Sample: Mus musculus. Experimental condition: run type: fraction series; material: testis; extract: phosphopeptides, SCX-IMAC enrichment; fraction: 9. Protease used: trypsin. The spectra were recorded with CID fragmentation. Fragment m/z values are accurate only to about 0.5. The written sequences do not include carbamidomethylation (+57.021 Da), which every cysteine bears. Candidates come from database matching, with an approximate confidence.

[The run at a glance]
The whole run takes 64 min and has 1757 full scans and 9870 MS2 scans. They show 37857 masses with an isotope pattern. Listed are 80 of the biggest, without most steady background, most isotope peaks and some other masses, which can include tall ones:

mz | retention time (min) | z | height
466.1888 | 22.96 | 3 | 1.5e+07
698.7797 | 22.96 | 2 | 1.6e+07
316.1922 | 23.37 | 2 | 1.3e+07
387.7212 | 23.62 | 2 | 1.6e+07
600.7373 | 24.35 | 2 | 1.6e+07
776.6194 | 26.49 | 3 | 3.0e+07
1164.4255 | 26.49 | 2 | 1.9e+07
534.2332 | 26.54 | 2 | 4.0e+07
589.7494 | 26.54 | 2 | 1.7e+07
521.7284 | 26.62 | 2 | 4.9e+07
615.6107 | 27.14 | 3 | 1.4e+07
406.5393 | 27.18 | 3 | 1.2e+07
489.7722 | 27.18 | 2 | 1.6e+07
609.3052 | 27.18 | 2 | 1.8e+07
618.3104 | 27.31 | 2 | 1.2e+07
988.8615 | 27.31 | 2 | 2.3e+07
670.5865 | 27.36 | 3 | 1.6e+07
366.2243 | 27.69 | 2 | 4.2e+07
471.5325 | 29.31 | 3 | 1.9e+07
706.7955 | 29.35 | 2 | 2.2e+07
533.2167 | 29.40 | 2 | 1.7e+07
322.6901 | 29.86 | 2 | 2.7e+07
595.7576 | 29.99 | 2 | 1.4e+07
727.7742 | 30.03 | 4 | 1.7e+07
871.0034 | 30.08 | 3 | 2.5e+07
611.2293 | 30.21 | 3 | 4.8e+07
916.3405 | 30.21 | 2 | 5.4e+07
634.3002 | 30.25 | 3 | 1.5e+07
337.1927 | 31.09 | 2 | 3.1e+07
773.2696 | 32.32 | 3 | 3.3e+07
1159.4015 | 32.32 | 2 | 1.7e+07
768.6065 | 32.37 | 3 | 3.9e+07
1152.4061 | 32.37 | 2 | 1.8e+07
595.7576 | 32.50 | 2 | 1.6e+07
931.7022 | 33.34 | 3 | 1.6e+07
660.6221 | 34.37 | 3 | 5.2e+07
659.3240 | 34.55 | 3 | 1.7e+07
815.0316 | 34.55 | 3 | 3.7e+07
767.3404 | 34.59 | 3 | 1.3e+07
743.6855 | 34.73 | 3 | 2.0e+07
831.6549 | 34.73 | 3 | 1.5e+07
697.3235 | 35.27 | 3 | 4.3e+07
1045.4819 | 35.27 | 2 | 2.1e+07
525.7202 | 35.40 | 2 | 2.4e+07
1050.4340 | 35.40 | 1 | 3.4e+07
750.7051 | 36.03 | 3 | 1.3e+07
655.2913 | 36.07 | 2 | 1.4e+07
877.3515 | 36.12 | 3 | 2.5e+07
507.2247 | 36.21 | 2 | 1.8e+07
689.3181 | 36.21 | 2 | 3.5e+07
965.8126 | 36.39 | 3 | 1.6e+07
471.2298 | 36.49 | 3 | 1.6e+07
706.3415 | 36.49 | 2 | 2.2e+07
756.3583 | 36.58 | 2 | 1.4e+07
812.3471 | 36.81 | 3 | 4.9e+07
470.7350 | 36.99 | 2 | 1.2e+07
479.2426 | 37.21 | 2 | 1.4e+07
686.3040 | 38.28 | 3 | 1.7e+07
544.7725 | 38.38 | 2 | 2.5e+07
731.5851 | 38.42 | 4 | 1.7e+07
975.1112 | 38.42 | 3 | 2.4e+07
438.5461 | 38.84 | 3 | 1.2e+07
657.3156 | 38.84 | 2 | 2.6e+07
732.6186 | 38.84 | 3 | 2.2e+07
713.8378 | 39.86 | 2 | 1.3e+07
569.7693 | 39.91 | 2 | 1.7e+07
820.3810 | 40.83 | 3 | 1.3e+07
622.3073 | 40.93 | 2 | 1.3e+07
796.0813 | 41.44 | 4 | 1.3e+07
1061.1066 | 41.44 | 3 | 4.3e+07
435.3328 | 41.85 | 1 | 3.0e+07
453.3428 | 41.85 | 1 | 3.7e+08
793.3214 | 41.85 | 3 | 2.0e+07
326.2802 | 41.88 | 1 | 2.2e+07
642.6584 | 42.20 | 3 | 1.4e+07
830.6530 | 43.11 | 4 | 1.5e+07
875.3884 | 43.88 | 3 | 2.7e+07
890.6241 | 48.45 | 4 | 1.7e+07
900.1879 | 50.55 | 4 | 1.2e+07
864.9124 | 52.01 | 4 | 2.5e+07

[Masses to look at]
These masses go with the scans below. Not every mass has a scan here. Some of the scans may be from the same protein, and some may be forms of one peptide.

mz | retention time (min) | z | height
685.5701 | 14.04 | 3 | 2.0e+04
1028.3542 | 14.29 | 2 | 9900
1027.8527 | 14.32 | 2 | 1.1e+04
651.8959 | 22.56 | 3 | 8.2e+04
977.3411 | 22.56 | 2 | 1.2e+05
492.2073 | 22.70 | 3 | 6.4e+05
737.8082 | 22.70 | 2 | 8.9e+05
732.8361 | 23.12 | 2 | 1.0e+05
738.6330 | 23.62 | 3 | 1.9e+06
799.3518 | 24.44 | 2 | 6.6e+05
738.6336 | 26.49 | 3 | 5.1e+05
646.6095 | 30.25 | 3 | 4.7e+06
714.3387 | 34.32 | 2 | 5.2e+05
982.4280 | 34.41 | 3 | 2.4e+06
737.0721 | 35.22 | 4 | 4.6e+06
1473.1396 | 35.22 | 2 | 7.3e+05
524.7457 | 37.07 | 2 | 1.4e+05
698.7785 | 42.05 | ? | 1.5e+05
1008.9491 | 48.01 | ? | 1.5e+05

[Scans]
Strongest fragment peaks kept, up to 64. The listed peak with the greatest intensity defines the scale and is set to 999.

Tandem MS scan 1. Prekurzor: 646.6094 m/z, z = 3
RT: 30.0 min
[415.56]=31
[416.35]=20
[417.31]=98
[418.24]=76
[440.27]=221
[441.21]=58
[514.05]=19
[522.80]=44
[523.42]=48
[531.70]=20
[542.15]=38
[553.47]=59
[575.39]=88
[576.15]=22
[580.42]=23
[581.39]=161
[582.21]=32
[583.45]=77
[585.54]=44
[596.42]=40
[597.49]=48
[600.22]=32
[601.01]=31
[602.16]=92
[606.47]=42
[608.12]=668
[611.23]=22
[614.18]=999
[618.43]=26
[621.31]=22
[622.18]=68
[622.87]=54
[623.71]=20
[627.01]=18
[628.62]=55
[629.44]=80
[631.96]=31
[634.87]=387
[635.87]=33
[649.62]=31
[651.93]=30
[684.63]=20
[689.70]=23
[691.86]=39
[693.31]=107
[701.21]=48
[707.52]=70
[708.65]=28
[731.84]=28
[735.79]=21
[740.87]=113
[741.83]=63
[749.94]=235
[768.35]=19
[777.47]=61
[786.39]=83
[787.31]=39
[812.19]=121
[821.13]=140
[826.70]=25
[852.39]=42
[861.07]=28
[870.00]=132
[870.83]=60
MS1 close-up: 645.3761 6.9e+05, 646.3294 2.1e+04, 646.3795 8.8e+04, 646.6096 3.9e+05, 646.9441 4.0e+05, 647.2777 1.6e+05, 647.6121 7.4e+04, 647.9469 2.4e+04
Ranked matches:
1) AQS[+79.9663]GTDSS[+79.9663]PEHKIPAPR (medium, 75%)
2) AQSGT[+79.9663]DSS[+79.9663]PEHKIPAPR (very low, 10%)
3) AQS[+79.9663]GTDS[+79.9663]SPEHKIPAPR (very low, 10%)
Localization is not certain.
Source protein: Serine/arginine repetitive matrix protein 2 (Srrm2, Q8BTI8)
What each peak is (first sequence):
[415.56]=31 unknown
[416.35]=20 unknown
[417.31]=98 unknown
[418.24]=76 unknown
[440.27]=221 y4
[441.21]=58 y4 isotope
[514.05]=19 unknown
[522.80]=44 unknown
[523.42]=48 unknown
[531.70]=20 unknown
[542.15]=38 unknown
[553.47]=59 y5
[575.39]=88 unknown
[576.15]=22 unknown
[580.42]=23 unknown
[581.39]=161 unknown
[582.21]=32 unknown
[583.45]=77 unknown
[585.54]=44 unknown
[596.42]=40 unknown
[597.49]=48 unknown
[600.22]=32 unknown
[601.01]=31 unknown
[602.16]=92 unknown
[606.47]=42 unknown
[608.12]=668 unknown
[611.23]=22 unknown
[614.18]=999 parent-H3PO4^3
[618.43]=26 unknown
[621.31]=22 unknown
[622.18]=68 unknown
[622.87]=54 unknown
[623.71]=20 unknown
[627.01]=18 unknown
[628.62]=55 unknown
[629.44]=80 unknown
[631.96]=31 unknown
[634.87]=387 unknown
[635.87]=33 unknown
[649.62]=31 unknown
[651.93]=30 unknown
[684.63]=20 unknown
[689.70]=23 unknown
[691.86]=39 unknown
[693.31]=107 b12^2
[701.21]=48 unknown
[707.52]=70 unknown
[708.65]=28 unknown
[731.84]=28 unknown
[735.79]=21 unknown
[740.87]=113 b13-H2O^2
[741.83]=63 unknown
[749.94]=235 b13^2
[768.35]=19 unknown
[777.47]=61 unknown
[786.39]=83 y14^2
[787.31]=39 unknown
[812.19]=121 unknown
[821.13]=140 y15-H3PO4^2
[826.70]=25 unknown
[852.39]=42 unknown
[861.07]=28 unknown
[870.00]=132 y15^2
[870.83]=60 unknown

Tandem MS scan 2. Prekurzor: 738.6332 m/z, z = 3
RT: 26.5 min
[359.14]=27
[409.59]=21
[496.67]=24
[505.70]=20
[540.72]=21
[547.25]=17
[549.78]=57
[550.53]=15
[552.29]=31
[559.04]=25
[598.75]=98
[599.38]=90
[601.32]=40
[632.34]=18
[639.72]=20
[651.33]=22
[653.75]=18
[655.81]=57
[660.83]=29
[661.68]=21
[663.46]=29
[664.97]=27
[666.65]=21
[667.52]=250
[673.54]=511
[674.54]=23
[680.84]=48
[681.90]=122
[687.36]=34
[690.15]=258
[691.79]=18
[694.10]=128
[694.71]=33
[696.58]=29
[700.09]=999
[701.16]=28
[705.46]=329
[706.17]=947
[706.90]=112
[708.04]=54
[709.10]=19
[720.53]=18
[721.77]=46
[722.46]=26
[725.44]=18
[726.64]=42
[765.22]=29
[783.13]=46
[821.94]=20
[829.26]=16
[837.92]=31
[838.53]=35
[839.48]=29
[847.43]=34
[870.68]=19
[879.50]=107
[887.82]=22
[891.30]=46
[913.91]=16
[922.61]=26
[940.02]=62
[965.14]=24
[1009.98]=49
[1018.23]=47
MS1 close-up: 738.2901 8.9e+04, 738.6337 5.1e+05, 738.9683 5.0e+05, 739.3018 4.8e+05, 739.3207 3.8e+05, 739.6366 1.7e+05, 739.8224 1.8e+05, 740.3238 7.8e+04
Ranked matches:
1) [-17.0265]-QSHSESS[+79.9663]PDGEVKSRT[+79.9663]PSR (very low, 35%)
2) [-17.0265]-QSHSES[+79.9663]SPDGEVKSRT[+79.9663]PSR (very low, 25%)
3) [-17.0265]-QSHSESS[+79.9663]PDGEVKS[+79.9663]RTPSR (very low, 10%)
4) [-17.0265]-QSHSES[+79.9663]SPDGEVKS[+79.9663]RTPSR (very low, 5%)
5) anything else (very low, 25%)
Localization is not certain.
Source protein: Serine/arginine repetitive matrix protein 2 (Srrm2, Q8BTI8), if the peptide is right
What each peak is (first sequence):
[359.14]=27 y3
[409.59]=21 unknown
[496.67]=24 unknown
[505.70]=20 unknown
[540.72]=21 unknown
[547.25]=17 unknown
[549.78]=57 unknown
[550.53]=15 unknown
[552.29]=31 b5
[559.04]=25 unknown
[598.75]=98 y10^2
[599.38]=90 unknown
[601.32]=40 unknown
[632.34]=18 unknown
[639.72]=20 unknown
[651.33]=22 unknown
[653.75]=18 unknown
[655.81]=57 unknown
[660.83]=29 unknown
[661.68]=21 unknown
[663.46]=29 unknown
[664.97]=27 unknown
[666.65]=21 unknown
[667.52]=250 b13-H3PO4^2
[673.54]=511 unknown
[674.54]=23 unknown
[680.84]=48 unknown
[681.90]=122 unknown
[687.36]=34 unknown
[690.15]=258 unknown
[691.79]=18 unknown
[694.10]=128 unknown
[694.71]=33 unknown
[696.58]=29 unknown
[700.09]=999 unknown
[701.16]=28 unknown
[705.46]=329 unknown
[706.17]=947 parent-H3PO4^3
[706.90]=112 unknown
[708.04]=54 unknown
[709.10]=19 unknown
[720.53]=18 unknown
[721.77]=46 unknown
[722.46]=26 unknown
[725.44]=18 unknown
[726.64]=42 unknown
[765.22]=29 unknown
[783.13]=46 unknown
[821.94]=20 unknown
[829.26]=16 unknown
[837.92]=31 b15^2
[838.53]=35 unknown
[839.48]=29 unknown
[847.43]=34 y15-H3PO4^2
[870.68]=19 unknown
[879.50]=107 b16-H3PO4^2
[887.82]=22 unknown
[891.30]=46 unknown
[913.91]=16 unknown
[922.61]=26 unknown
[940.02]=62 y16^2
[965.14]=24 unknown
[1009.98]=49 unknown
[1018.23]=47 b9

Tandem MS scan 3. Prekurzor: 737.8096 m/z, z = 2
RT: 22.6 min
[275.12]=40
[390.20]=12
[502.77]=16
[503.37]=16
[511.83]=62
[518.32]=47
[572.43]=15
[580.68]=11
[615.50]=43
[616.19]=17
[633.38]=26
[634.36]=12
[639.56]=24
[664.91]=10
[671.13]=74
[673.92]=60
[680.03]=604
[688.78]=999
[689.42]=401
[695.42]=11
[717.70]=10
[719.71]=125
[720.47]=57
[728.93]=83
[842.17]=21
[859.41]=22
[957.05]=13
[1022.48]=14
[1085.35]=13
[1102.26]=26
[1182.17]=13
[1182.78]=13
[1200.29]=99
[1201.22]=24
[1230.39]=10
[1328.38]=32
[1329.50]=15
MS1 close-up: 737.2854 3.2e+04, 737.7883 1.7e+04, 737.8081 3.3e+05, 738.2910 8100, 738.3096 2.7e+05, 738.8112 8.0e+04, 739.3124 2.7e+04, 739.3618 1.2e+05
Ranked matches:
1) [-17.0265]-QSSS[+79.9663]PYEDKDKK (low, 45%)
2) [-17.0265]-QS[+79.9663]SSPYEDKDKK (very low, 30%)
3) [-17.0265]-QSS[+79.9663]SPYEDKDKK (very low, 20%)
Localization is not certain.
Source protein: Serine/arginine repetitive matrix protein 2 (Srrm2, Q8BTI8)
What each peak is (first sequence):
[275.12]=40 y2
[390.20]=12 y3
[502.77]=16 unknown
[503.37]=16 unknown
[511.83]=62 y8^2
[518.32]=47 y4
[572.43]=15 unknown
[580.68]=11 unknown
[615.50]=43 unknown
[616.19]=17 unknown
[633.38]=26 y5
[634.36]=12 y5 isotope
[639.56]=24 unknown
[664.91]=10 unknown
[671.13]=74 unknown
[673.92]=60 unknown
[680.03]=604 unknown
[688.78]=999 parent-H3PO4^2
[689.42]=401 unknown
[695.42]=11 unknown
[717.70]=10 unknown
[719.71]=125 unknown
[720.47]=57 unknown
[728.93]=83 parent-H2O^2
[842.17]=21 b7
[859.41]=22 b8-H3PO4
[957.05]=13 unknown
[1022.48]=14 unknown
[1085.35]=13 b9
[1102.26]=26 b10-H3PO4
[1182.17]=13 unknown
[1182.78]=13 unknown
[1200.29]=99 b10
[1201.22]=24 b10 isotope
[1230.39]=10 b11-H3PO4
[1328.38]=32 b11
[1329.50]=15 b11 isotope

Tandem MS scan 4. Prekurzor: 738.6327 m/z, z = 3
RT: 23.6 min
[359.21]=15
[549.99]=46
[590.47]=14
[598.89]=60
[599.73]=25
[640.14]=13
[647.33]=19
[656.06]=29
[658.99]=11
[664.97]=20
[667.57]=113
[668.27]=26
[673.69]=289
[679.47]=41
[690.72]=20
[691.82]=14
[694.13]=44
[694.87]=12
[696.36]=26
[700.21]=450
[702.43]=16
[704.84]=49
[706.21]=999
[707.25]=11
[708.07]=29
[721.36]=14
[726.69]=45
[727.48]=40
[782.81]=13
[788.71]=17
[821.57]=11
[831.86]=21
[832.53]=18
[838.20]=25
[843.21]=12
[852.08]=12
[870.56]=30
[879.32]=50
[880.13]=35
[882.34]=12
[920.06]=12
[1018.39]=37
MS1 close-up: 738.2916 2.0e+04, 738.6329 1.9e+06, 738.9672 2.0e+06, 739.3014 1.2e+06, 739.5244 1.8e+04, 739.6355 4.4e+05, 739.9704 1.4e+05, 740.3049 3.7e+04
Ranked matches:
1) [-17.0265]-QSHSESS[+79.9663]PDGEVKSRT[+79.9663]PSR (low, 55%)
2) [-17.0265]-QSHSES[+79.9663]SPDGEVKSRT[+79.9663]PSR (very low, 20%)
3) [-17.0265]-QSHSESS[+79.9663]PDGEVKS[+79.9663]RTPSR (very low, 10%)
4) anything else (very low, 15%)
Localization is not certain.
Source protein: Serine/arginine repetitive matrix protein 2 (Srrm2, Q8BTI8)
What each peak is (first sequence):
[359.21]=15 unknown
[549.99]=46 y10-H3PO4^2
[590.47]=14 unknown
[598.89]=60 y10^2
[599.73]=25 unknown
[640.14]=13 unknown
[647.33]=19 unknown
[656.06]=29 unknown
[658.99]=11 unknown
[664.97]=20 unknown
[667.57]=113 b13-H3PO4^2
[668.27]=26 unknown
[673.69]=289 unknown
[679.47]=41 unknown
[690.72]=20 unknown
[691.82]=14 unknown
[694.13]=44 unknown
[694.87]=12 unknown
[696.36]=26 y5
[700.21]=450 unknown
[702.43]=16 unknown
[704.84]=49 y12^2
[706.21]=999 parent-H3PO4^3
[707.25]=11 unknown
[708.07]=29 unknown
[721.36]=14 unknown
[726.69]=45 unknown
[727.48]=40 unknown
[782.81]=13 unknown
[788.71]=17 unknown
[821.57]=11 unknown
[831.86]=21 y14^2
[832.53]=18 unknown
[838.20]=25 unknown
[843.21]=12 unknown
[852.08]=12 unknown
[870.56]=30 unknown
[879.32]=50 b16-H3PO4^2
[880.13]=35 unknown
[882.34]=12 unknown
[920.06]=12 unknown
[1018.39]=37 b9

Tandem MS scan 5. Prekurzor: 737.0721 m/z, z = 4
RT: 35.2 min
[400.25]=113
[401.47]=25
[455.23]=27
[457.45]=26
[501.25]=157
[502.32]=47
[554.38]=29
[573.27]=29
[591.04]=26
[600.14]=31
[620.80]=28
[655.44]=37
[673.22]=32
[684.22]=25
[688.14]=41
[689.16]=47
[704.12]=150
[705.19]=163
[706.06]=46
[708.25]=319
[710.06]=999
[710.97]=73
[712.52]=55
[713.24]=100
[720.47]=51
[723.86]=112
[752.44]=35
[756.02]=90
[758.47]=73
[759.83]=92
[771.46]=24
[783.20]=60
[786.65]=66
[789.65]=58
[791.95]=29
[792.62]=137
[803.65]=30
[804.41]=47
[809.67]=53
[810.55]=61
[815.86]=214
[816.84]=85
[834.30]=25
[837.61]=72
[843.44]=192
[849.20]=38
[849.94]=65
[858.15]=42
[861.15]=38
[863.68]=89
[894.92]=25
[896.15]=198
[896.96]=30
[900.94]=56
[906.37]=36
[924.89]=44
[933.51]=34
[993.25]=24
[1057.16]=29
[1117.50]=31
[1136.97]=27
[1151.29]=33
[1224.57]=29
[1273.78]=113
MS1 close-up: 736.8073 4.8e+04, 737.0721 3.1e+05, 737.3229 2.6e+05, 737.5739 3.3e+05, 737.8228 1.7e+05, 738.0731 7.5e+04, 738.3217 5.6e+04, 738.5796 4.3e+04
Ranked matches:
1) VKSGT[+79.9663]PPRPGS[+79.9663]VTNMQADECTATPQR (very low, 25%)
2) VKSGT[+79.9663]PPRPGSVT[+79.9663]NMQADECTATPQR (very low, 15%)
3) VKS[+79.9663]GTPPRPGS[+79.9663]VTNMQADECTATPQR (very low, 10%)
4) VKS[+79.9663]GT[+79.9663]PPRPGSVTNMQADECTATPQR (very low, 10%)
5) anything else (low, 40%)
Localization is not certain.
Source protein: Serine/arginine repetitive matrix protein 2 (Srrm2, Q8BTI8), if the peptide is right
What each peak is (first sequence):
[400.25]=113 y3
[401.47]=25 unknown
[455.23]=27 b5-H3PO4
[457.45]=26 unknown
[501.25]=157 y4
[502.32]=47 y4 isotope
[554.38]=29 y5-H2O
[573.27]=29 unknown
[591.04]=26 unknown
[600.14]=31 unknown
[620.80]=28 unknown
[655.44]=37 y6-H2O
[673.22]=32 y6
[684.22]=25 unknown
[688.14]=41 unknown
[689.16]=47 unknown
[704.12]=150 unknown
[705.19]=163 b19^3
[706.06]=46 unknown
[708.25]=319 unknown
[710.06]=999 unknown
[710.97]=73 unknown
[712.52]=55 unknown
[713.24]=100 unknown
[720.47]=51 unknown
[723.86]=112 unknown
[752.44]=35 unknown
[756.02]=90 unknown
[758.47]=73 unknown
[759.83]=92 unknown
[771.46]=24 unknown
[783.20]=60 unknown
[786.65]=66 unknown
[789.65]=58 unknown
[791.95]=29 unknown
[792.62]=137 unknown
[803.65]=30 unknown
[804.41]=47 unknown
[809.67]=53 unknown
[810.55]=61 unknown
[815.86]=214 b22^3
[816.84]=85 unknown
[834.30]=25 unknown
[837.61]=72 unknown
[843.44]=192 unknown
[849.20]=38 unknown
[849.94]=65 unknown
[858.15]=42 unknown
[861.15]=38 unknown
[863.68]=89 unknown
[894.92]=25 unknown
[896.15]=198 y16-H3PO4^2
[896.96]=30 unknown
[900.94]=56 unknown
[906.37]=36 unknown
[924.89]=44 unknown
[933.51]=34 unknown
[993.25]=24 unknown
[1057.16]=29 b19^2
[1117.50]=31 unknown
[1136.97]=27 b20^2
[1151.29]=33 unknown
[1224.57]=29 unknown
[1273.78]=113 b23^2

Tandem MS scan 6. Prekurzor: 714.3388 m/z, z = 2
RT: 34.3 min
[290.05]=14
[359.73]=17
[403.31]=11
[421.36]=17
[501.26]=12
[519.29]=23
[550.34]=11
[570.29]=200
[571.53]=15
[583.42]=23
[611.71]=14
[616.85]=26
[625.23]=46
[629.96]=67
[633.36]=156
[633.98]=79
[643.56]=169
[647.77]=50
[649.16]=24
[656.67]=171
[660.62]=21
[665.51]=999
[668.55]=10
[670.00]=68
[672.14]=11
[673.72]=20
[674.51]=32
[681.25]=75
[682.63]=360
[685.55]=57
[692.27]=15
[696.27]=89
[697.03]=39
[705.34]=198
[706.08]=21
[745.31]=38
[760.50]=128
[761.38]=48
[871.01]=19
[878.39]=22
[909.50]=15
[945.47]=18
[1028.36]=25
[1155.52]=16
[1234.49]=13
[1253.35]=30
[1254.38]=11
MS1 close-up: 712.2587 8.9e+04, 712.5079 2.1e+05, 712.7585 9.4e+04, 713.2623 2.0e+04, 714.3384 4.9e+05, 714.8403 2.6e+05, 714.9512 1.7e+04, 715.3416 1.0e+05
Ranked matches:
1) VSGRTS[+79.9663]PLM[+15.9949]LDR (high, 98%)
Source protein: Serine/arginine repetitive matrix protein 2 (Srrm2, Q8BTI8)
What each peak is:
[290.05]=14 y2
[359.73]=17 unknown
[403.31]=11 unknown
[421.36]=17 unknown
[501.26]=12 unknown
[519.29]=23 unknown
[550.34]=11 unknown
[570.29]=200 b6-H3PO4
[571.53]=15 unknown
[583.42]=23 unknown
[611.71]=14 unknown
[616.85]=26 unknown
[625.23]=46 unknown
[629.96]=67 unknown
[633.36]=156 unknown
[633.98]=79 unknown
[643.56]=169 unknown
[647.77]=50 unknown
[649.16]=24 unknown
[656.67]=171 unknown
[660.62]=21 unknown
[665.51]=999 parent-H3PO4^2
[668.55]=10 unknown
[670.00]=68 unknown
[672.14]=11 unknown
[673.72]=20 unknown
[674.51]=32 unknown
[681.25]=75 unknown
[682.63]=360 unknown
[685.55]=57 unknown
[692.27]=15 unknown
[696.27]=89 unknown
[697.03]=39 unknown
[705.34]=198 parent-H2O^2
[706.08]=21 unknown
[745.31]=38 unknown
[760.50]=128 y6
[761.38]=48 y6 isotope
[871.01]=19 unknown
[878.39]=22 b8
[909.50]=15 unknown
[945.47]=18 unknown
[1028.36]=25 y8
[1155.52]=16 b11-H3PO4
[1234.49]=13 unknown
[1253.35]=30 b11
[1254.38]=11 b11 isotope

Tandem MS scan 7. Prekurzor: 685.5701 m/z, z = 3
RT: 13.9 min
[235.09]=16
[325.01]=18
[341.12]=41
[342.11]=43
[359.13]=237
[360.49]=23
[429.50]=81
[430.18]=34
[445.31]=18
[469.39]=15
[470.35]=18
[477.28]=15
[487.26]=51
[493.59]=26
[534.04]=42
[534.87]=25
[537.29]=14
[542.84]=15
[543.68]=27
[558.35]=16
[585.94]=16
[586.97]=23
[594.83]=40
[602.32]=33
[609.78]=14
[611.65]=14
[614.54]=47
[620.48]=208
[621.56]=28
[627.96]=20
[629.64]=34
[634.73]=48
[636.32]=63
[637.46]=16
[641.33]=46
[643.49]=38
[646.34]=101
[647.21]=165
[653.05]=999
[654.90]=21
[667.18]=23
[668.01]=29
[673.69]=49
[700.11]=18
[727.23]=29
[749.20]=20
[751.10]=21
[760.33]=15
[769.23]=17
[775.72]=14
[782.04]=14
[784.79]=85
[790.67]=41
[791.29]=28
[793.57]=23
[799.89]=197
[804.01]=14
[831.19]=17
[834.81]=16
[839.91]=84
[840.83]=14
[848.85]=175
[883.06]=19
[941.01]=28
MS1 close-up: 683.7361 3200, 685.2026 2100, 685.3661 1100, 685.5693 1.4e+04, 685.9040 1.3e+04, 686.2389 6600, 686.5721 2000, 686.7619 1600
Ranked matches:
1) SGRQESDEDS[+79.9663]DS[+79.9663]DQPSR (medium, 70%)
2) SGRQES[+79.9663]DEDSDS[+79.9663]DQPSR (very low, 20%)
3) SGRQES[+79.9663]DEDS[+79.9663]DSDQPSR (very low, 5%)
Localization is not certain.
Source protein: RNA polymerase-associated protein CTR9 homolog (Ctr9, Q62018)
What each peak is (first sequence):
[235.09]=16 unknown
[325.01]=18 unknown
[341.12]=41 y3-H2O
[342.11]=43 unknown
[359.13]=237 y3
[360.49]=23 unknown
[429.50]=81 unknown
[430.18]=34 unknown
[445.31]=18 unknown
[469.39]=15 unknown
[470.35]=18 unknown
[477.28]=15 unknown
[487.26]=51 y4
[493.59]=26 unknown
[534.04]=42 unknown
[534.87]=25 unknown
[537.29]=14 unknown
[542.84]=15 unknown
[543.68]=27 unknown
[558.35]=16 unknown
[585.94]=16 unknown
[586.97]=23 unknown
[594.83]=40 b11-H3PO4^2
[602.32]=33 y5
[609.78]=14 unknown
[611.65]=14 unknown
[614.54]=47 unknown
[620.48]=208 unknown
[621.56]=28 unknown
[627.96]=20 unknown
[629.64]=34 unknown
[634.73]=48 unknown
[636.32]=63 unknown
[637.46]=16 unknown
[641.33]=46 unknown
[643.49]=38 unknown
[646.34]=101 unknown
[647.21]=165 unknown
[653.05]=999 parent-H3PO4^3
[654.90]=21 unknown
[667.18]=23 unknown
[668.01]=29 unknown
[673.69]=49 unknown
[700.11]=18 unknown
[727.23]=29 b12^2
[749.20]=20 y12^2
[751.10]=21 unknown
[760.33]=15 unknown
[769.23]=17 unknown
[775.72]=14 unknown
[782.04]=14 unknown
[784.79]=85 b13^2
[790.67]=41 unknown
[791.29]=28 unknown
[793.57]=23 unknown
[799.89]=197 b14-H3PO4^2
[804.01]=14 unknown
[831.19]=17 unknown
[834.81]=16 unknown
[839.91]=84 b14-H2O^2
[840.83]=14 unknown
[848.85]=175 b14^2
[883.06]=19 unknown
[941.01]=28 b16^2

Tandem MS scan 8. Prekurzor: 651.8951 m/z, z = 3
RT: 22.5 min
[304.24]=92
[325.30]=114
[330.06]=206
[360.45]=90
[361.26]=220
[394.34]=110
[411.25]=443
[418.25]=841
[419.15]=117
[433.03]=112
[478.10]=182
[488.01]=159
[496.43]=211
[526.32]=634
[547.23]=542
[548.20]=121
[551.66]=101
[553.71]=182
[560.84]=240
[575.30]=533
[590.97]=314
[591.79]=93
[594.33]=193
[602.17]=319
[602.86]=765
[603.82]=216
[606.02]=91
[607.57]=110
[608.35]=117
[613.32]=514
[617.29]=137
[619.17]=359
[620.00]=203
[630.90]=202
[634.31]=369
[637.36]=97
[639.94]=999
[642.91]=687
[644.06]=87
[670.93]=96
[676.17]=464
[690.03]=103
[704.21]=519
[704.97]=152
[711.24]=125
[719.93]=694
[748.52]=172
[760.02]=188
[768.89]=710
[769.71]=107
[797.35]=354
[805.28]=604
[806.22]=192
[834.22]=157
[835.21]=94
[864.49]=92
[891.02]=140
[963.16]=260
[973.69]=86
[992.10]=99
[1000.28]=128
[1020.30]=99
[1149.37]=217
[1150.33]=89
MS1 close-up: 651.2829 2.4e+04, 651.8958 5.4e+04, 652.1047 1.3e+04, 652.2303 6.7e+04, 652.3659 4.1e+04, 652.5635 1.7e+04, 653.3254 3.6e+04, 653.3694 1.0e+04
Ranked matches:
1) KGS[+79.9663]GS[+79.9663]EQEGEEEEGGER (high, 99%)
Source protein: RNA polymerase-associated protein CTR9 homolog (Ctr9, Q62018)
What each peak is:
[304.24]=92 y2
[325.30]=114 unknown
[330.06]=206 unknown
[360.45]=90 unknown
[361.26]=220 y3
[394.34]=110 unknown
[411.25]=443 unknown
[418.25]=841 y4
[419.15]=117 y4 isotope
[433.03]=112 unknown
[478.10]=182 unknown
[488.01]=159 unknown
[496.43]=211 y9^2
[526.32]=634 b10-H3PO4^2
[547.23]=542 y5
[548.20]=121 y5 isotope
[551.66]=101 unknown
[553.71]=182 unknown
[560.84]=240 y10^2
[575.30]=533 b10^2
[590.97]=314 b11-H3PO4^2
[591.79]=93 unknown
[594.33]=193 unknown
[602.17]=319 unknown
[602.86]=765 unknown
[603.82]=216 unknown
[606.02]=91 unknown
[607.57]=110 unknown
[608.35]=117 unknown
[613.32]=514 unknown
[617.29]=137 unknown
[619.17]=359 parent-H3PO4^3
[620.00]=203 unknown
[630.90]=202 b11-H2O^2
[634.31]=369 unknown
[637.36]=97 unknown
[639.94]=999 b11^2
[642.91]=687 unknown
[644.06]=87 unknown
[670.93]=96 unknown
[676.17]=464 y6
[690.03]=103 unknown
[704.21]=519 b12^2
[704.97]=152 unknown
[711.24]=125 unknown
[719.93]=694 b13-H3PO4^2
[748.52]=172 b14-H3PO4^2
[760.02]=188 unknown
[768.89]=710 b13^2
[769.71]=107 unknown
[797.35]=354 b14^2
[805.28]=604 y7
[806.22]=192 y7 isotope
[834.22]=157 b7
[835.21]=94 b7 isotope
[864.49]=92 y16-H3PO4^2
[891.02]=140 unknown
[963.16]=260 b8
[973.69]=86 unknown
[992.10]=99 unknown
[1000.28]=128 unknown
[1020.30]=99 b9
[1149.37]=217 b10
[1150.33]=89 b10 isotope

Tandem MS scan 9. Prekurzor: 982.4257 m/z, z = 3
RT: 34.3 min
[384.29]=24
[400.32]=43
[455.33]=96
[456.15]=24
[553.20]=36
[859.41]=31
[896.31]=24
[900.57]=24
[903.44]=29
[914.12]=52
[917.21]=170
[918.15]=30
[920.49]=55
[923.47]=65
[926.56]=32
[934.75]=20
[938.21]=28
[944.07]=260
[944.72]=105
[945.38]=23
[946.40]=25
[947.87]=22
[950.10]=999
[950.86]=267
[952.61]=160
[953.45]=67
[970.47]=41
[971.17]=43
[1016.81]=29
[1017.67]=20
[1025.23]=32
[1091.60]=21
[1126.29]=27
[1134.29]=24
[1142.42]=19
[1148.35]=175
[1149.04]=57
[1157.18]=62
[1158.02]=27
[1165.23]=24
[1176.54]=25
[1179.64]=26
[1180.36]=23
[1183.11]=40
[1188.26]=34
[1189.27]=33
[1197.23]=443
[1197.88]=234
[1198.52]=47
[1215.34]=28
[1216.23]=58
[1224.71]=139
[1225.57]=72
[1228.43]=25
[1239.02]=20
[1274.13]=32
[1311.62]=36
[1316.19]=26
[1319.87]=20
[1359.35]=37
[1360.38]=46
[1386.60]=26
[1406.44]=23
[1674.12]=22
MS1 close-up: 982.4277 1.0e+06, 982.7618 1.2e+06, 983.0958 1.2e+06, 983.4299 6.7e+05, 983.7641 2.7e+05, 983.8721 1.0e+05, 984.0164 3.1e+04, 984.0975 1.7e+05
Ranked matches:
1) VKS[+79.9663]GTPPRPGSVTNMQADECTAT[+79.9663]PQR (low, 50%)
2) VKSGT[+79.9663]PPRPGSVTNMQADECTAT[+79.9663]PQR (very low, 35%)
3) anything else (very low, 15%)
Localization is not certain.
Source protein: Serine/arginine repetitive matrix protein 2 (Srrm2, Q8BTI8)
What each peak is (first sequence):
[384.29]=24 unknown
[400.32]=43 y3
[455.33]=96 b5-H3PO4
[456.15]=24 b5-H3PO4 isotope
[553.20]=36 b5
[859.41]=31 b16^2
[896.31]=24 unknown
[900.57]=24 unknown
[903.44]=29 unknown
[914.12]=52 unknown
[917.21]=170 unknown
[918.15]=30 unknown
[920.49]=55 unknown
[923.47]=65 unknown
[926.56]=32 unknown
[934.75]=20 unknown
[938.21]=28 unknown
[944.07]=260 unknown
[944.72]=105 y16^2
[945.38]=23 unknown
[946.40]=25 unknown
[947.87]=22 unknown
[950.10]=999 parent-H3PO4^3
[950.86]=267 unknown
[952.61]=160 b18^2
[953.45]=67 unknown
[970.47]=41 unknown
[971.17]=43 unknown
[1016.81]=29 unknown
[1017.67]=20 unknown
[1025.23]=32 unknown
[1091.60]=21 unknown
[1126.29]=27 unknown
[1134.29]=24 b22-H3PO4^2
[1142.42]=19 unknown
[1148.35]=175 y20^2 or y21-H3PO4^2
[1149.04]=57 unknown
[1157.18]=62 unknown
[1158.02]=27 unknown
[1165.23]=24 unknown
[1176.54]=25 unknown
[1179.64]=26 unknown
[1180.36]=23 unknown
[1183.11]=40 b22^2
[1188.26]=34 unknown
[1189.27]=33 unknown
[1197.23]=443 y21^2
[1197.88]=234 unknown
[1198.52]=47 y22-H3PO4^2
[1215.34]=28 unknown
[1216.23]=58 unknown
[1224.71]=139 b23-H3PO4^2
[1225.57]=72 unknown
[1228.43]=25 y10
[1239.02]=20 unknown
[1274.13]=32 unknown
[1311.62]=36 unknown
[1316.19]=26 unknown
[1319.87]=20 unknown
[1359.35]=37 unknown
[1360.38]=46 unknown
[1386.60]=26 unknown
[1406.44]=23 unknown
[1674.12]=22 unknown

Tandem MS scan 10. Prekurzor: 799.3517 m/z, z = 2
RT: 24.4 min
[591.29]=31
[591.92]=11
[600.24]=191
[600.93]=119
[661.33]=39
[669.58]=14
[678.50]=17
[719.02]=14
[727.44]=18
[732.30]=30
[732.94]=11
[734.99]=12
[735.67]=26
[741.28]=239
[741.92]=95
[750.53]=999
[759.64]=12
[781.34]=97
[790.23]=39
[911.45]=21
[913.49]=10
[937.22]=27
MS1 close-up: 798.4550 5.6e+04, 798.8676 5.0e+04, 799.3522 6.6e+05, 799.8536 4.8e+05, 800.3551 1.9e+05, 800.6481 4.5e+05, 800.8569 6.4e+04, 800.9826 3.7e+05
Ranked matches:
1) SGSS[+79.9663]PGLRDGSGTPSR (low, 40%)
2) SGS[+79.9663]SPGLRDGSGTPSR (very low, 10%)
3) SGSSPGLRDGSGT[+79.9663]PSR (very low, 5%)
4) anything else (low, 45%)
Localization is not certain.
Source protein: Serine/arginine repetitive matrix protein 2 (Srrm2, Q8BTI8), if the peptide is right
What each peak is (first sequence):
[591.29]=31 y12-H2O^2
[591.92]=11 unknown
[600.24]=191 y12^2
[600.93]=119 unknown
[661.33]=39 y7
[669.58]=14 unknown
[678.50]=17 unknown
[719.02]=14 unknown
[727.44]=18 unknown
[732.30]=30 unknown
[732.94]=11 unknown
[734.99]=12 unknown
[735.67]=26 unknown
[741.28]=239 unknown
[741.92]=95 unknown
[750.53]=999 parent-H3PO4^2
[759.64]=12 unknown
[781.34]=97 unknown
[790.23]=39 unknown
[911.45]=21 unknown
[913.49]=10 unknown
[937.22]=27 b9

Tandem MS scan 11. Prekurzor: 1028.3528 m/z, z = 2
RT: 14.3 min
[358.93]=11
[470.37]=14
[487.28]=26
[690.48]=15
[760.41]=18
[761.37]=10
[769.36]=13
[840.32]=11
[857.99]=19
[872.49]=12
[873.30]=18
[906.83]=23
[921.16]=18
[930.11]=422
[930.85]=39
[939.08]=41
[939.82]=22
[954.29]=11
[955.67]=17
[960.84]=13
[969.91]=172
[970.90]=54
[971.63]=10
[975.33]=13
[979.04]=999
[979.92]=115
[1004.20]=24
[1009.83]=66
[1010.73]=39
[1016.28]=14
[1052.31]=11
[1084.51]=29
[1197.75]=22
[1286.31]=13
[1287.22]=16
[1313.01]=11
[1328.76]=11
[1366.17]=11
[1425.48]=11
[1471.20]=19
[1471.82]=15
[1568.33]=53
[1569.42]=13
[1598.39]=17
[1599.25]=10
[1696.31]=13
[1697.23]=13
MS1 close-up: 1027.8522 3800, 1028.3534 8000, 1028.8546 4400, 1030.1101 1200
Ranked matches:
1) SGRQES[+79.9663]DEDSDS[+79.9663]DQPSR as its M+1 isotope (low, 50%)
2) S[+79.9663]GRQESDEDSDS[+79.9663]DQPSR as its M+1 isotope (very low, 15%)
3) SGRQES[+79.9663]DEDS[+79.9663]DSDQPSR as its M+1 isotope (very low, 10%)
4) anything else (very low, 25%)
Localization is not certain.
Source protein: RNA polymerase-associated protein CTR9 homolog (Ctr9, Q62018), if the peptide is right
What each peak is (first sequence):
[358.93]=11 unknown
[470.37]=14 unknown
[487.28]=26 y4
[690.48]=15 unknown
[760.41]=18 unknown
[761.37]=10 unknown
[769.36]=13 unknown
[840.32]=11 unknown
[857.99]=19 unknown
[872.49]=12 unknown
[873.30]=18 y8-H3PO4
[906.83]=23 y15-H3PO4^2
[921.16]=18 unknown
[930.11]=422 unknown
[930.85]=39 unknown
[939.08]=41 unknown
[939.82]=22 unknown
[954.29]=11 unknown
[955.67]=17 unknown
[960.84]=13 unknown
[969.91]=172 unknown
[970.90]=54 unknown
[971.63]=10 unknown
[975.33]=13 unknown
[979.04]=999 parent-H3PO4^2
[979.92]=115 unknown
[1004.20]=24 unknown
[1009.83]=66 unknown
[1010.73]=39 unknown
[1016.28]=14 unknown
[1052.31]=11 unknown
[1084.51]=29 b9
[1197.75]=22 unknown
[1286.31]=13 unknown
[1287.22]=16 unknown
[1313.01]=11 unknown
[1328.76]=11 unknown
[1366.17]=11 unknown
[1425.48]=11 unknown
[1471.20]=19 unknown
[1471.82]=15 unknown
[1568.33]=53 b13
[1569.42]=13 b13 isotope
[1598.39]=17 b14-H3PO4
[1599.25]=10 b14-H3PO4 isotope
[1696.31]=13 unknown
[1697.23]=13 unknown

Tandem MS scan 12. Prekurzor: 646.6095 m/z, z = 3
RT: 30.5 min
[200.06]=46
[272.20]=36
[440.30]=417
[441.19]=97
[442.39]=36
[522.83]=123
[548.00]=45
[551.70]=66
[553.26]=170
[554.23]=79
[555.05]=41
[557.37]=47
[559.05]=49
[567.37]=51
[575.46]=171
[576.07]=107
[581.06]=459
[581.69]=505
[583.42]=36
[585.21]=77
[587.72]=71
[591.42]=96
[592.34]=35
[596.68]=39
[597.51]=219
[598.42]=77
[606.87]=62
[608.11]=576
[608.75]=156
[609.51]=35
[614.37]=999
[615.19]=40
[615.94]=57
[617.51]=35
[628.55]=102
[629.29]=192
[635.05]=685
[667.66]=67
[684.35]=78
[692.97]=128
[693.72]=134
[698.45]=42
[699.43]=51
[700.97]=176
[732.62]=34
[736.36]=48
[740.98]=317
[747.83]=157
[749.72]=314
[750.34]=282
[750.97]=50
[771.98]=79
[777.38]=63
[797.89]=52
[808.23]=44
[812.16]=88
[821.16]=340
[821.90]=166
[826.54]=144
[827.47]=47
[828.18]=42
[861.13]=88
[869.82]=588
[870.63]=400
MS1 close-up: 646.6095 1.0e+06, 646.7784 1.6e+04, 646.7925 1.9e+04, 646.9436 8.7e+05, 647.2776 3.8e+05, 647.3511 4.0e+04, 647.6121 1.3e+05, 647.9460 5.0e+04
Ranked matches:
1) AQSGTDS[+79.9663]S[+79.9663]PEHKIPAPR (medium, 75%)
2) AQSGT[+79.9663]DSS[+79.9663]PEHKIPAPR (very low, 20%)
Localization is not certain.
Source protein: Serine/arginine repetitive matrix protein 2 (Srrm2, Q8BTI8)
What each peak is (first sequence):
[200.06]=46 b2
[272.20]=36 y2
[440.30]=417 y4
[441.19]=97 y4 isotope
[442.39]=36 unknown
[522.83]=123 y9^2
[548.00]=45 unknown
[551.70]=66 unknown
[553.26]=170 y5
[554.23]=79 y5 isotope
[555.05]=41 unknown
[557.37]=47 y10-H3PO4^2
[559.05]=49 unknown
[567.37]=51 unknown
[575.46]=171 unknown
[576.07]=107 unknown
[581.06]=459 unknown
[581.69]=505 unknown
[583.42]=36 unknown
[585.21]=77 unknown
[587.72]=71 unknown
[591.42]=96 unknown
[592.34]=35 unknown
[596.68]=39 unknown
[597.51]=219 y10-H2O^2
[598.42]=77 unknown
[606.87]=62 unknown
[608.11]=576 unknown
[608.75]=156 unknown
[609.51]=35 unknown
[614.37]=999 parent-H3PO4^3
[615.19]=40 unknown
[615.94]=57 unknown
[617.51]=35 unknown
[628.55]=102 unknown
[629.29]=192 b7-H3PO4 or b11^2
[635.05]=685 unknown
[667.66]=67 unknown
[684.35]=78 unknown
[692.97]=128 unknown
[693.72]=134 b12^2
[698.45]=42 y12-H3PO4^2
[699.43]=51 unknown
[700.97]=176 b13-H3PO4^2
[732.62]=34 unknown
[736.36]=48 unknown
[740.98]=317 b13-H2O^2
[747.83]=157 unknown
[749.72]=314 b13^2 or b14-H3PO4^2
[750.34]=282 unknown
[750.97]=50 unknown
[771.98]=79 unknown
[777.38]=63 y14-H3PO4^2
[797.89]=52 y13^2
[808.23]=44 unknown
[812.16]=88 unknown
[821.16]=340 y15-H3PO4^2
[821.90]=166 unknown
[826.54]=144 y14^2
[827.47]=47 unknown
[828.18]=42 unknown
[861.13]=88 unknown
[869.82]=588 y15^2
[870.63]=400 unknown

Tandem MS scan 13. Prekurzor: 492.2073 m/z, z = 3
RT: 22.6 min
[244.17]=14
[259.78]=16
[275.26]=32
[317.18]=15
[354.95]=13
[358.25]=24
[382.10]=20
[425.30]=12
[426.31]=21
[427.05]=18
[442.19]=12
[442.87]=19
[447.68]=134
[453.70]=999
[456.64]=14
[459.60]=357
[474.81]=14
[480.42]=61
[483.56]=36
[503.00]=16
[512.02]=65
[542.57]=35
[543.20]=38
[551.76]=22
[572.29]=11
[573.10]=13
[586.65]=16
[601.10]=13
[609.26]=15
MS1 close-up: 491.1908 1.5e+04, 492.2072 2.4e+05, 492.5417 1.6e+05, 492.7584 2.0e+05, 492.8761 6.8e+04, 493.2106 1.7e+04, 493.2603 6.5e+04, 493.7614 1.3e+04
Ranked matches:
1) [-17.0265]-QSSS[+79.9663]PYEDKDKK (low, 55%)
2) [-17.0265]-QS[+79.9663]SSPYEDKDKK (very low, 20%)
3) [-17.0265]-QSS[+79.9663]SPYEDKDKK (very low, 20%)
Localization is not certain.
Source protein: Serine/arginine repetitive matrix protein 2 (Srrm2, Q8BTI8)
What each peak is (first sequence):
[244.17]=14 unknown
[259.78]=16 unknown
[275.26]=32 y2
[317.18]=15 unknown
[354.95]=13 unknown
[358.25]=24 unknown
[382.10]=20 unknown
[425.30]=12 unknown
[426.31]=21 y10^3
[427.05]=18 unknown
[442.19]=12 unknown
[442.87]=19 unknown
[447.68]=134 unknown
[453.70]=999 unknown
[456.64]=14 unknown
[459.60]=357 parent-H3PO4^3
[474.81]=14 unknown
[480.42]=61 unknown
[483.56]=36 unknown
[503.00]=16 unknown
[512.02]=65 y8^2
[542.57]=35 unknown
[543.20]=38 b9^2
[551.76]=22 b10-H3PO4^2
[572.29]=11 unknown
[573.10]=13 unknown
[586.65]=16 unknown
[601.10]=13 unknown
[609.26]=15 unknown

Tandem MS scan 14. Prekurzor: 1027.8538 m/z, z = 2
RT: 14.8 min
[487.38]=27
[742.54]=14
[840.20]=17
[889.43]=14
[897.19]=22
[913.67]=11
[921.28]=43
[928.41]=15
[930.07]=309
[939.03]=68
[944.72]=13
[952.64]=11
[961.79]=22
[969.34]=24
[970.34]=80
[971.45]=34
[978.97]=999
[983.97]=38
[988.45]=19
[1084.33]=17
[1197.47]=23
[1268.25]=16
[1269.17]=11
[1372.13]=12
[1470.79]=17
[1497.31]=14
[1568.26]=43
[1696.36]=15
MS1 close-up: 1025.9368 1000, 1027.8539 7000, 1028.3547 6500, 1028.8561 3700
Ranked matches:
1) SGRQES[+79.9663]DEDS[+79.9663]DSDQPSR (low, 50%)
2) S[+79.9663]GRQESDEDS[+79.9663]DSDQPSR (very low, 20%)
3) SGRQES[+79.9663]DEDSDS[+79.9663]DQPSR (very low, 20%)
4) S[+79.9663]GRQESDEDSDS[+79.9663]DQPSR (very low, 10%)
Localization is not certain.
Source protein: RNA polymerase-associated protein CTR9 homolog (Ctr9, Q62018)
What each peak is (first sequence):
[487.38]=27 y4
[742.54]=14 unknown
[840.20]=17 b7
[889.43]=14 unknown
[897.19]=22 b15^2
[913.67]=11 unknown
[921.28]=43 unknown
[928.41]=15 unknown
[930.07]=309 unknown
[939.03]=68 unknown
[944.72]=13 unknown
[952.64]=11 unknown
[961.79]=22 unknown
[969.34]=24 b8
[970.34]=80 unknown
[971.45]=34 unknown
[978.97]=999 parent-H3PO4^2
[983.97]=38 unknown
[988.45]=19 y9-H3PO4
[1084.33]=17 b9
[1197.47]=23 y10-H2O
[1268.25]=16 b11-H3PO4
[1269.17]=11 b11-H3PO4 isotope
[1372.13]=12 unknown
[1470.79]=17 unknown
[1497.31]=14 unknown
[1568.26]=43 b13
[1696.36]=15 b14

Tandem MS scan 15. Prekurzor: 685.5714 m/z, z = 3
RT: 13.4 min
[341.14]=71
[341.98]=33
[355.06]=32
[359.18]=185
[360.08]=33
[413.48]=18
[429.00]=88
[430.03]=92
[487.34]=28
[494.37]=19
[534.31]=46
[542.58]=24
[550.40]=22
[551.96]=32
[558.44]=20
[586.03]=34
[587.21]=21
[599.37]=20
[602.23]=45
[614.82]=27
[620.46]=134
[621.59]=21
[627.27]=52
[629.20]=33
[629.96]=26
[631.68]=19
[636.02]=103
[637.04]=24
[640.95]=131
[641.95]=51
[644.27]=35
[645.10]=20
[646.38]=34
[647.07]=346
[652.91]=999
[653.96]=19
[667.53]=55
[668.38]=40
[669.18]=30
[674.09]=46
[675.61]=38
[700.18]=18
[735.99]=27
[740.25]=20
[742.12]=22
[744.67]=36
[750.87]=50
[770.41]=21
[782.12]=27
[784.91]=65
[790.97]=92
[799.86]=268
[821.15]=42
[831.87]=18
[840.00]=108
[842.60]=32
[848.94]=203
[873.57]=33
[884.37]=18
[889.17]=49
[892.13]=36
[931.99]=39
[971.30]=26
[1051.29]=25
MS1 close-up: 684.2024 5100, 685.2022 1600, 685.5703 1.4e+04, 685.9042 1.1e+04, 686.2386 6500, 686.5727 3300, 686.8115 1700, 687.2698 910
Ranked matches:
1) SGRQES[+79.9663]DEDSDS[+79.9663]DQPSR (low, 50%)
2) SGRQESDEDS[+79.9663]DS[+79.9663]DQPSR (very low, 35%)
3) SGRQES[+79.9663]DEDS[+79.9663]DSDQPSR (very low, 5%)
4) S[+79.9663]GRQESDEDSDS[+79.9663]DQPSR (very low, 5%)
Localization is not certain.
Source protein: RNA polymerase-associated protein CTR9 homolog (Ctr9, Q62018)
What each peak is (first sequence):
[341.14]=71 unknown
[341.98]=33 unknown
[355.06]=32 unknown
[359.18]=185 y3
[360.08]=33 y3 isotope
[413.48]=18 unknown
[429.00]=88 b4
[430.03]=92 unknown
[487.34]=28 unknown
[494.37]=19 unknown
[534.31]=46 unknown
[542.58]=24 b9^2
[550.40]=22 unknown
[551.96]=32 unknown
[558.44]=20 unknown
[586.03]=34 unknown
[587.21]=21 unknown
[599.37]=20 unknown
[602.23]=45 y5
[614.82]=27 unknown
[620.46]=134 unknown
[621.59]=21 unknown
[627.27]=52 b6-H3PO4
[629.20]=33 unknown
[629.96]=26 unknown
[631.68]=19 unknown
[636.02]=103 unknown
[637.04]=24 unknown
[640.95]=131 unknown
[641.95]=51 unknown
[644.27]=35 unknown
[645.10]=20 unknown
[646.38]=34 unknown
[647.07]=346 unknown
[652.91]=999 parent-H3PO4^3
[653.96]=19 unknown
[667.53]=55 unknown
[668.38]=40 unknown
[669.18]=30 unknown
[674.09]=46 unknown
[675.61]=38 unknown
[700.18]=18 unknown
[735.99]=27 unknown
[740.25]=20 unknown
[742.12]=22 b7-H3PO4
[744.67]=36 unknown
[750.87]=50 unknown
[770.41]=21 unknown
[782.12]=27 unknown
[784.91]=65 unknown
[790.97]=92 unknown
[799.86]=268 b14-H3PO4^2
[821.15]=42 unknown
[831.87]=18 unknown
[840.00]=108 b7 or b14-H2O^2
[842.60]=32 unknown
[848.94]=203 b14^2
[873.57]=33 unknown
[884.37]=18 unknown
[889.17]=49 unknown
[892.13]=36 unknown
[931.99]=39 unknown
[971.30]=26 y8
[1051.29]=25 unknown

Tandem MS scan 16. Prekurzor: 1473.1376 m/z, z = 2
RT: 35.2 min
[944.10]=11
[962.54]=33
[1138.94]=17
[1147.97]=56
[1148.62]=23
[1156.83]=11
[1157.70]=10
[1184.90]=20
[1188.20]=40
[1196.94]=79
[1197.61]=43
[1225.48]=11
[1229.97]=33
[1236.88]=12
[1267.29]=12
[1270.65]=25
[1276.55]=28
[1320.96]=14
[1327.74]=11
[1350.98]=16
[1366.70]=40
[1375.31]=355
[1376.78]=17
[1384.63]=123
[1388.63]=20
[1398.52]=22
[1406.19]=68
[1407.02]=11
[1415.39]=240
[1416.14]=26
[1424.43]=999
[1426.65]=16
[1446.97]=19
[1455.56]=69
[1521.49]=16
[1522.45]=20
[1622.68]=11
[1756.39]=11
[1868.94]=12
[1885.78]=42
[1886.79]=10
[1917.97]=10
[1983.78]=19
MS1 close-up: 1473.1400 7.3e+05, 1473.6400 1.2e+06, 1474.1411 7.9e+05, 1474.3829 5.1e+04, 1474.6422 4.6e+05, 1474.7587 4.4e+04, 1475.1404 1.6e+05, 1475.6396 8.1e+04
Ranked matches:
1) VKSGT[+79.9663]PPRPGS[+79.9663]VTNMQADECTATPQR (medium, 70%)
2) VKS[+79.9663]GTPPRPGS[+79.9663]VTNMQADECTATPQR (very low, 10%)
3) anything else (very low, 20%)
Localization is not certain.
Source protein: Serine/arginine repetitive matrix protein 2 (Srrm2, Q8BTI8), if the peptide is right
What each peak is (first sequence):
[944.10]=11 unknown
[962.54]=33 y8
[1138.94]=17 unknown
[1147.97]=56 y21-H3PO4^2
[1148.62]=23 unknown
[1156.83]=11 unknown
[1157.70]=10 unknown
[1184.90]=20 unknown
[1188.20]=40 unknown
[1196.94]=79 y21^2
[1197.61]=43 unknown
[1225.48]=11 b12-H3PO4
[1229.97]=33 unknown
[1236.88]=12 unknown
[1267.29]=12 unknown
[1270.65]=25 unknown
[1276.55]=28 y11
[1320.96]=14 unknown
[1327.74]=11 unknown
[1350.98]=16 unknown
[1366.70]=40 unknown
[1375.31]=355 unknown
[1376.78]=17 unknown
[1384.63]=123 unknown
[1388.63]=20 unknown
[1398.52]=22 unknown
[1406.19]=68 unknown
[1407.02]=11 unknown
[1415.39]=240 unknown
[1416.14]=26 unknown
[1424.43]=999 parent-H3PO4^2
[1426.65]=16 unknown
[1446.97]=19 unknown
[1455.56]=69 unknown
[1521.49]=16 unknown
[1522.45]=20 unknown
[1622.68]=11 unknown
[1756.39]=11 unknown
[1868.94]=12 unknown
[1885.78]=42 b18-H3PO4
[1886.79]=10 b18-H3PO4 isotope
[1917.97]=10 unknown
[1983.78]=19 unknown

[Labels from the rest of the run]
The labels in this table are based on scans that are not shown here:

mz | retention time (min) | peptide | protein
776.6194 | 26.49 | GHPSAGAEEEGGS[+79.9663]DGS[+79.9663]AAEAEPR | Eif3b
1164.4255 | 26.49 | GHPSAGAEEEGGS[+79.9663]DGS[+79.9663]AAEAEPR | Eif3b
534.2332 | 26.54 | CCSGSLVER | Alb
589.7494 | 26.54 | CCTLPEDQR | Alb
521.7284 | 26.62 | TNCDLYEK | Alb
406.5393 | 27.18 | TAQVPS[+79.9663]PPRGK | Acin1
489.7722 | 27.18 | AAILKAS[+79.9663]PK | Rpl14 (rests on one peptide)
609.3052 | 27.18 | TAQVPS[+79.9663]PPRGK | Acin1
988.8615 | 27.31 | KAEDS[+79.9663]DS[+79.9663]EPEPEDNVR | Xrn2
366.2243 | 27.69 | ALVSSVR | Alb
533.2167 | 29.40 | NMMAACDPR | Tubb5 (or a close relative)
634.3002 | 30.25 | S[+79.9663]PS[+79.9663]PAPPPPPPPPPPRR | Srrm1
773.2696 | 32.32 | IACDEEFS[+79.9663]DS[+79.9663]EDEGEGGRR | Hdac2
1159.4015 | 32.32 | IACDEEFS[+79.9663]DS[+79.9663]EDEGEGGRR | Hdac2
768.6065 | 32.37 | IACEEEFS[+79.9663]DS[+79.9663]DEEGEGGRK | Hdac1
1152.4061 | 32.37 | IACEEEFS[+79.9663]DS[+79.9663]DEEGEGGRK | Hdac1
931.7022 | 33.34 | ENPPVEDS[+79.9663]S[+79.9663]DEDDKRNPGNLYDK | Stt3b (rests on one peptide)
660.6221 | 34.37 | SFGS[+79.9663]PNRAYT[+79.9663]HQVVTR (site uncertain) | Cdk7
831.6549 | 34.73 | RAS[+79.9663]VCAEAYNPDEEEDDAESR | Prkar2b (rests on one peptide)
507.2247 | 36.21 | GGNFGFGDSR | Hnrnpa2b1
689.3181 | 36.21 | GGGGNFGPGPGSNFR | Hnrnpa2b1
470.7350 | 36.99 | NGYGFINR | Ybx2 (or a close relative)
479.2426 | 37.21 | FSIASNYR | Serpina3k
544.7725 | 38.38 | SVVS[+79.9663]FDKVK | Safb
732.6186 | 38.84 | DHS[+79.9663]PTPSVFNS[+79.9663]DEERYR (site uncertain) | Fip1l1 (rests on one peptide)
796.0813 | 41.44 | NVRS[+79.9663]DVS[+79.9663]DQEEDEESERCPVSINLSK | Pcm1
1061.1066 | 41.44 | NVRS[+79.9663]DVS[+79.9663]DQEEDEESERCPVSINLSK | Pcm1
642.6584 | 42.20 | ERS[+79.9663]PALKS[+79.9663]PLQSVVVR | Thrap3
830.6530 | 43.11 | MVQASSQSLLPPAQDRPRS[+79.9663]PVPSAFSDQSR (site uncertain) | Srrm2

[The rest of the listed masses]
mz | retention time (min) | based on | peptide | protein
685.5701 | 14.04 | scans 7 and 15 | SGRQESDEDS[+79.9663]DS[+79.9663]DQPSR (site uncertain) | Ctr9
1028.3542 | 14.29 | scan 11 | SGRQES[+79.9663]DEDSDS[+79.9663]DQPSR as its M+1 isotope (only a guess) | Ctr9, if the peptide is right
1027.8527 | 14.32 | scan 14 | SGRQES[+79.9663]DEDS[+79.9663]DSDQPSR (site uncertain) | Ctr9
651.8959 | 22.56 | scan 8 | KGS[+79.9663]GS[+79.9663]EQEGEEEEGGER | Ctr9
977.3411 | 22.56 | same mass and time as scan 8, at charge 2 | KGS[+79.9663]GS[+79.9663]EQEGEEEEGGER | Ctr9
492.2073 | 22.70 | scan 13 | [-17.0265]-QSSS[+79.9663]PYEDKDKK (site uncertain) | Srrm2
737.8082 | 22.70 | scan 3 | [-17.0265]-QSSS[+79.9663]PYEDKDKK (site uncertain) | Srrm2
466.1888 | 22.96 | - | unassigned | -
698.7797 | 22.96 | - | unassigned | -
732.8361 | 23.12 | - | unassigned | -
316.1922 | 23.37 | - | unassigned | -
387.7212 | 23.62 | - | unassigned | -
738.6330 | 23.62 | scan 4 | [-17.0265]-QSHSESS[+79.9663]PDGEVKSRT[+79.9663]PSR (site uncertain) | Srrm2
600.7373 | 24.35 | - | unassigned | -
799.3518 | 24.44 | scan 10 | SGSS[+79.9663]PGLRDGSGTPSR (only a guess) | Srrm2, if the peptide is right
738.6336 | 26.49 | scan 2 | [-17.0265]-QSHSESS[+79.9663]PDGEVKSRT[+79.9663]PSR (only a guess) | Srrm2, if the peptide is right
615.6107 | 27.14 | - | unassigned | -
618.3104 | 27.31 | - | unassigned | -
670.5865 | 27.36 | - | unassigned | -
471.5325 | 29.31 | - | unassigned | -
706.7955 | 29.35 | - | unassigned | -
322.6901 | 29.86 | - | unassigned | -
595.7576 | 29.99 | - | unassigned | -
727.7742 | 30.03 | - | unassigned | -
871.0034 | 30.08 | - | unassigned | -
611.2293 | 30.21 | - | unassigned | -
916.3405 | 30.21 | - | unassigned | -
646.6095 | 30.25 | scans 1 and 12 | AQSGTDS[+79.9663]S[+79.9663]PEHKIPAPR (site uncertain) | Srrm2
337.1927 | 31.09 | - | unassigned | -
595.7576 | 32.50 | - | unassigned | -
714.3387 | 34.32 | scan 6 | VSGRTS[+79.9663]PLM[+15.9949]LDR | Srrm2
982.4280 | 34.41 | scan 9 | VKS[+79.9663]GTPPRPGSVTNMQADECTAT[+79.9663]PQR (site uncertain) | Srrm2
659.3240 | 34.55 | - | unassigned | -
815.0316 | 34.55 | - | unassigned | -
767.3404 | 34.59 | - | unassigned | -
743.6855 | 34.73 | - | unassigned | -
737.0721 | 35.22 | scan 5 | VKSGT[+79.9663]PPRPGS[+79.9663]VTNMQADECTATPQR (only a guess) | Srrm2, if the peptide is right
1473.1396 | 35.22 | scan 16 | VKSGT[+79.9663]PPRPGS[+79.9663]VTNMQADECTATPQR (uncertain) | Srrm2, if the peptide is right
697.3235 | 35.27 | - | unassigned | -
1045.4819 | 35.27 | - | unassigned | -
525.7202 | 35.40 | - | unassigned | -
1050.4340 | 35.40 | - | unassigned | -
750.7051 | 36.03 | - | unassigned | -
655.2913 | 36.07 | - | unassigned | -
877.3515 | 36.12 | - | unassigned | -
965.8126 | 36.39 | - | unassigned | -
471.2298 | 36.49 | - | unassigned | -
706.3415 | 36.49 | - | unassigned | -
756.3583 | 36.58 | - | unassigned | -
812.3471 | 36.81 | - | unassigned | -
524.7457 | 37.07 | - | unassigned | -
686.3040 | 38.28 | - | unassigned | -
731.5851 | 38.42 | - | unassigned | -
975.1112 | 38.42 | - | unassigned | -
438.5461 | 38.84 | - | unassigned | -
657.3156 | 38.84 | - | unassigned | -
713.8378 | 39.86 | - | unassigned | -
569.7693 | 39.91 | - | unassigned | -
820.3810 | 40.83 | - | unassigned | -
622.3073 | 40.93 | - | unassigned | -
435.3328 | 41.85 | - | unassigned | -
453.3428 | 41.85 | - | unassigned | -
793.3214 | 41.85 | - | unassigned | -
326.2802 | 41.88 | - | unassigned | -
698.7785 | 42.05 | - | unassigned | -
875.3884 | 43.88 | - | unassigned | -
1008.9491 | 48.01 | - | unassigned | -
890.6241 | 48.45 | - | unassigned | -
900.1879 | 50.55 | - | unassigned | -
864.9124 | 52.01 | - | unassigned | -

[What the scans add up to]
- Scans 1, 3, 4, 6, 9, 12 and 13: 5 peptides of Serine/arginine repetitive matrix protein 2 (Srrm2, Q8BTI8). These scans cover residues 330-341, 819-863, 1570-1586 and 2346-2357 of its 2703 residues. Scans 2, 5, 10 and 16 may belong here too.
- Scans 7, 8, 14 and 15: 2 peptides of RNA polymerase-associated protein CTR9 homolog (Ctr9, Q62018). These scans cover residues 939-955 and 1074-1090 of its 1173 residues. Scan 11 may belong here too.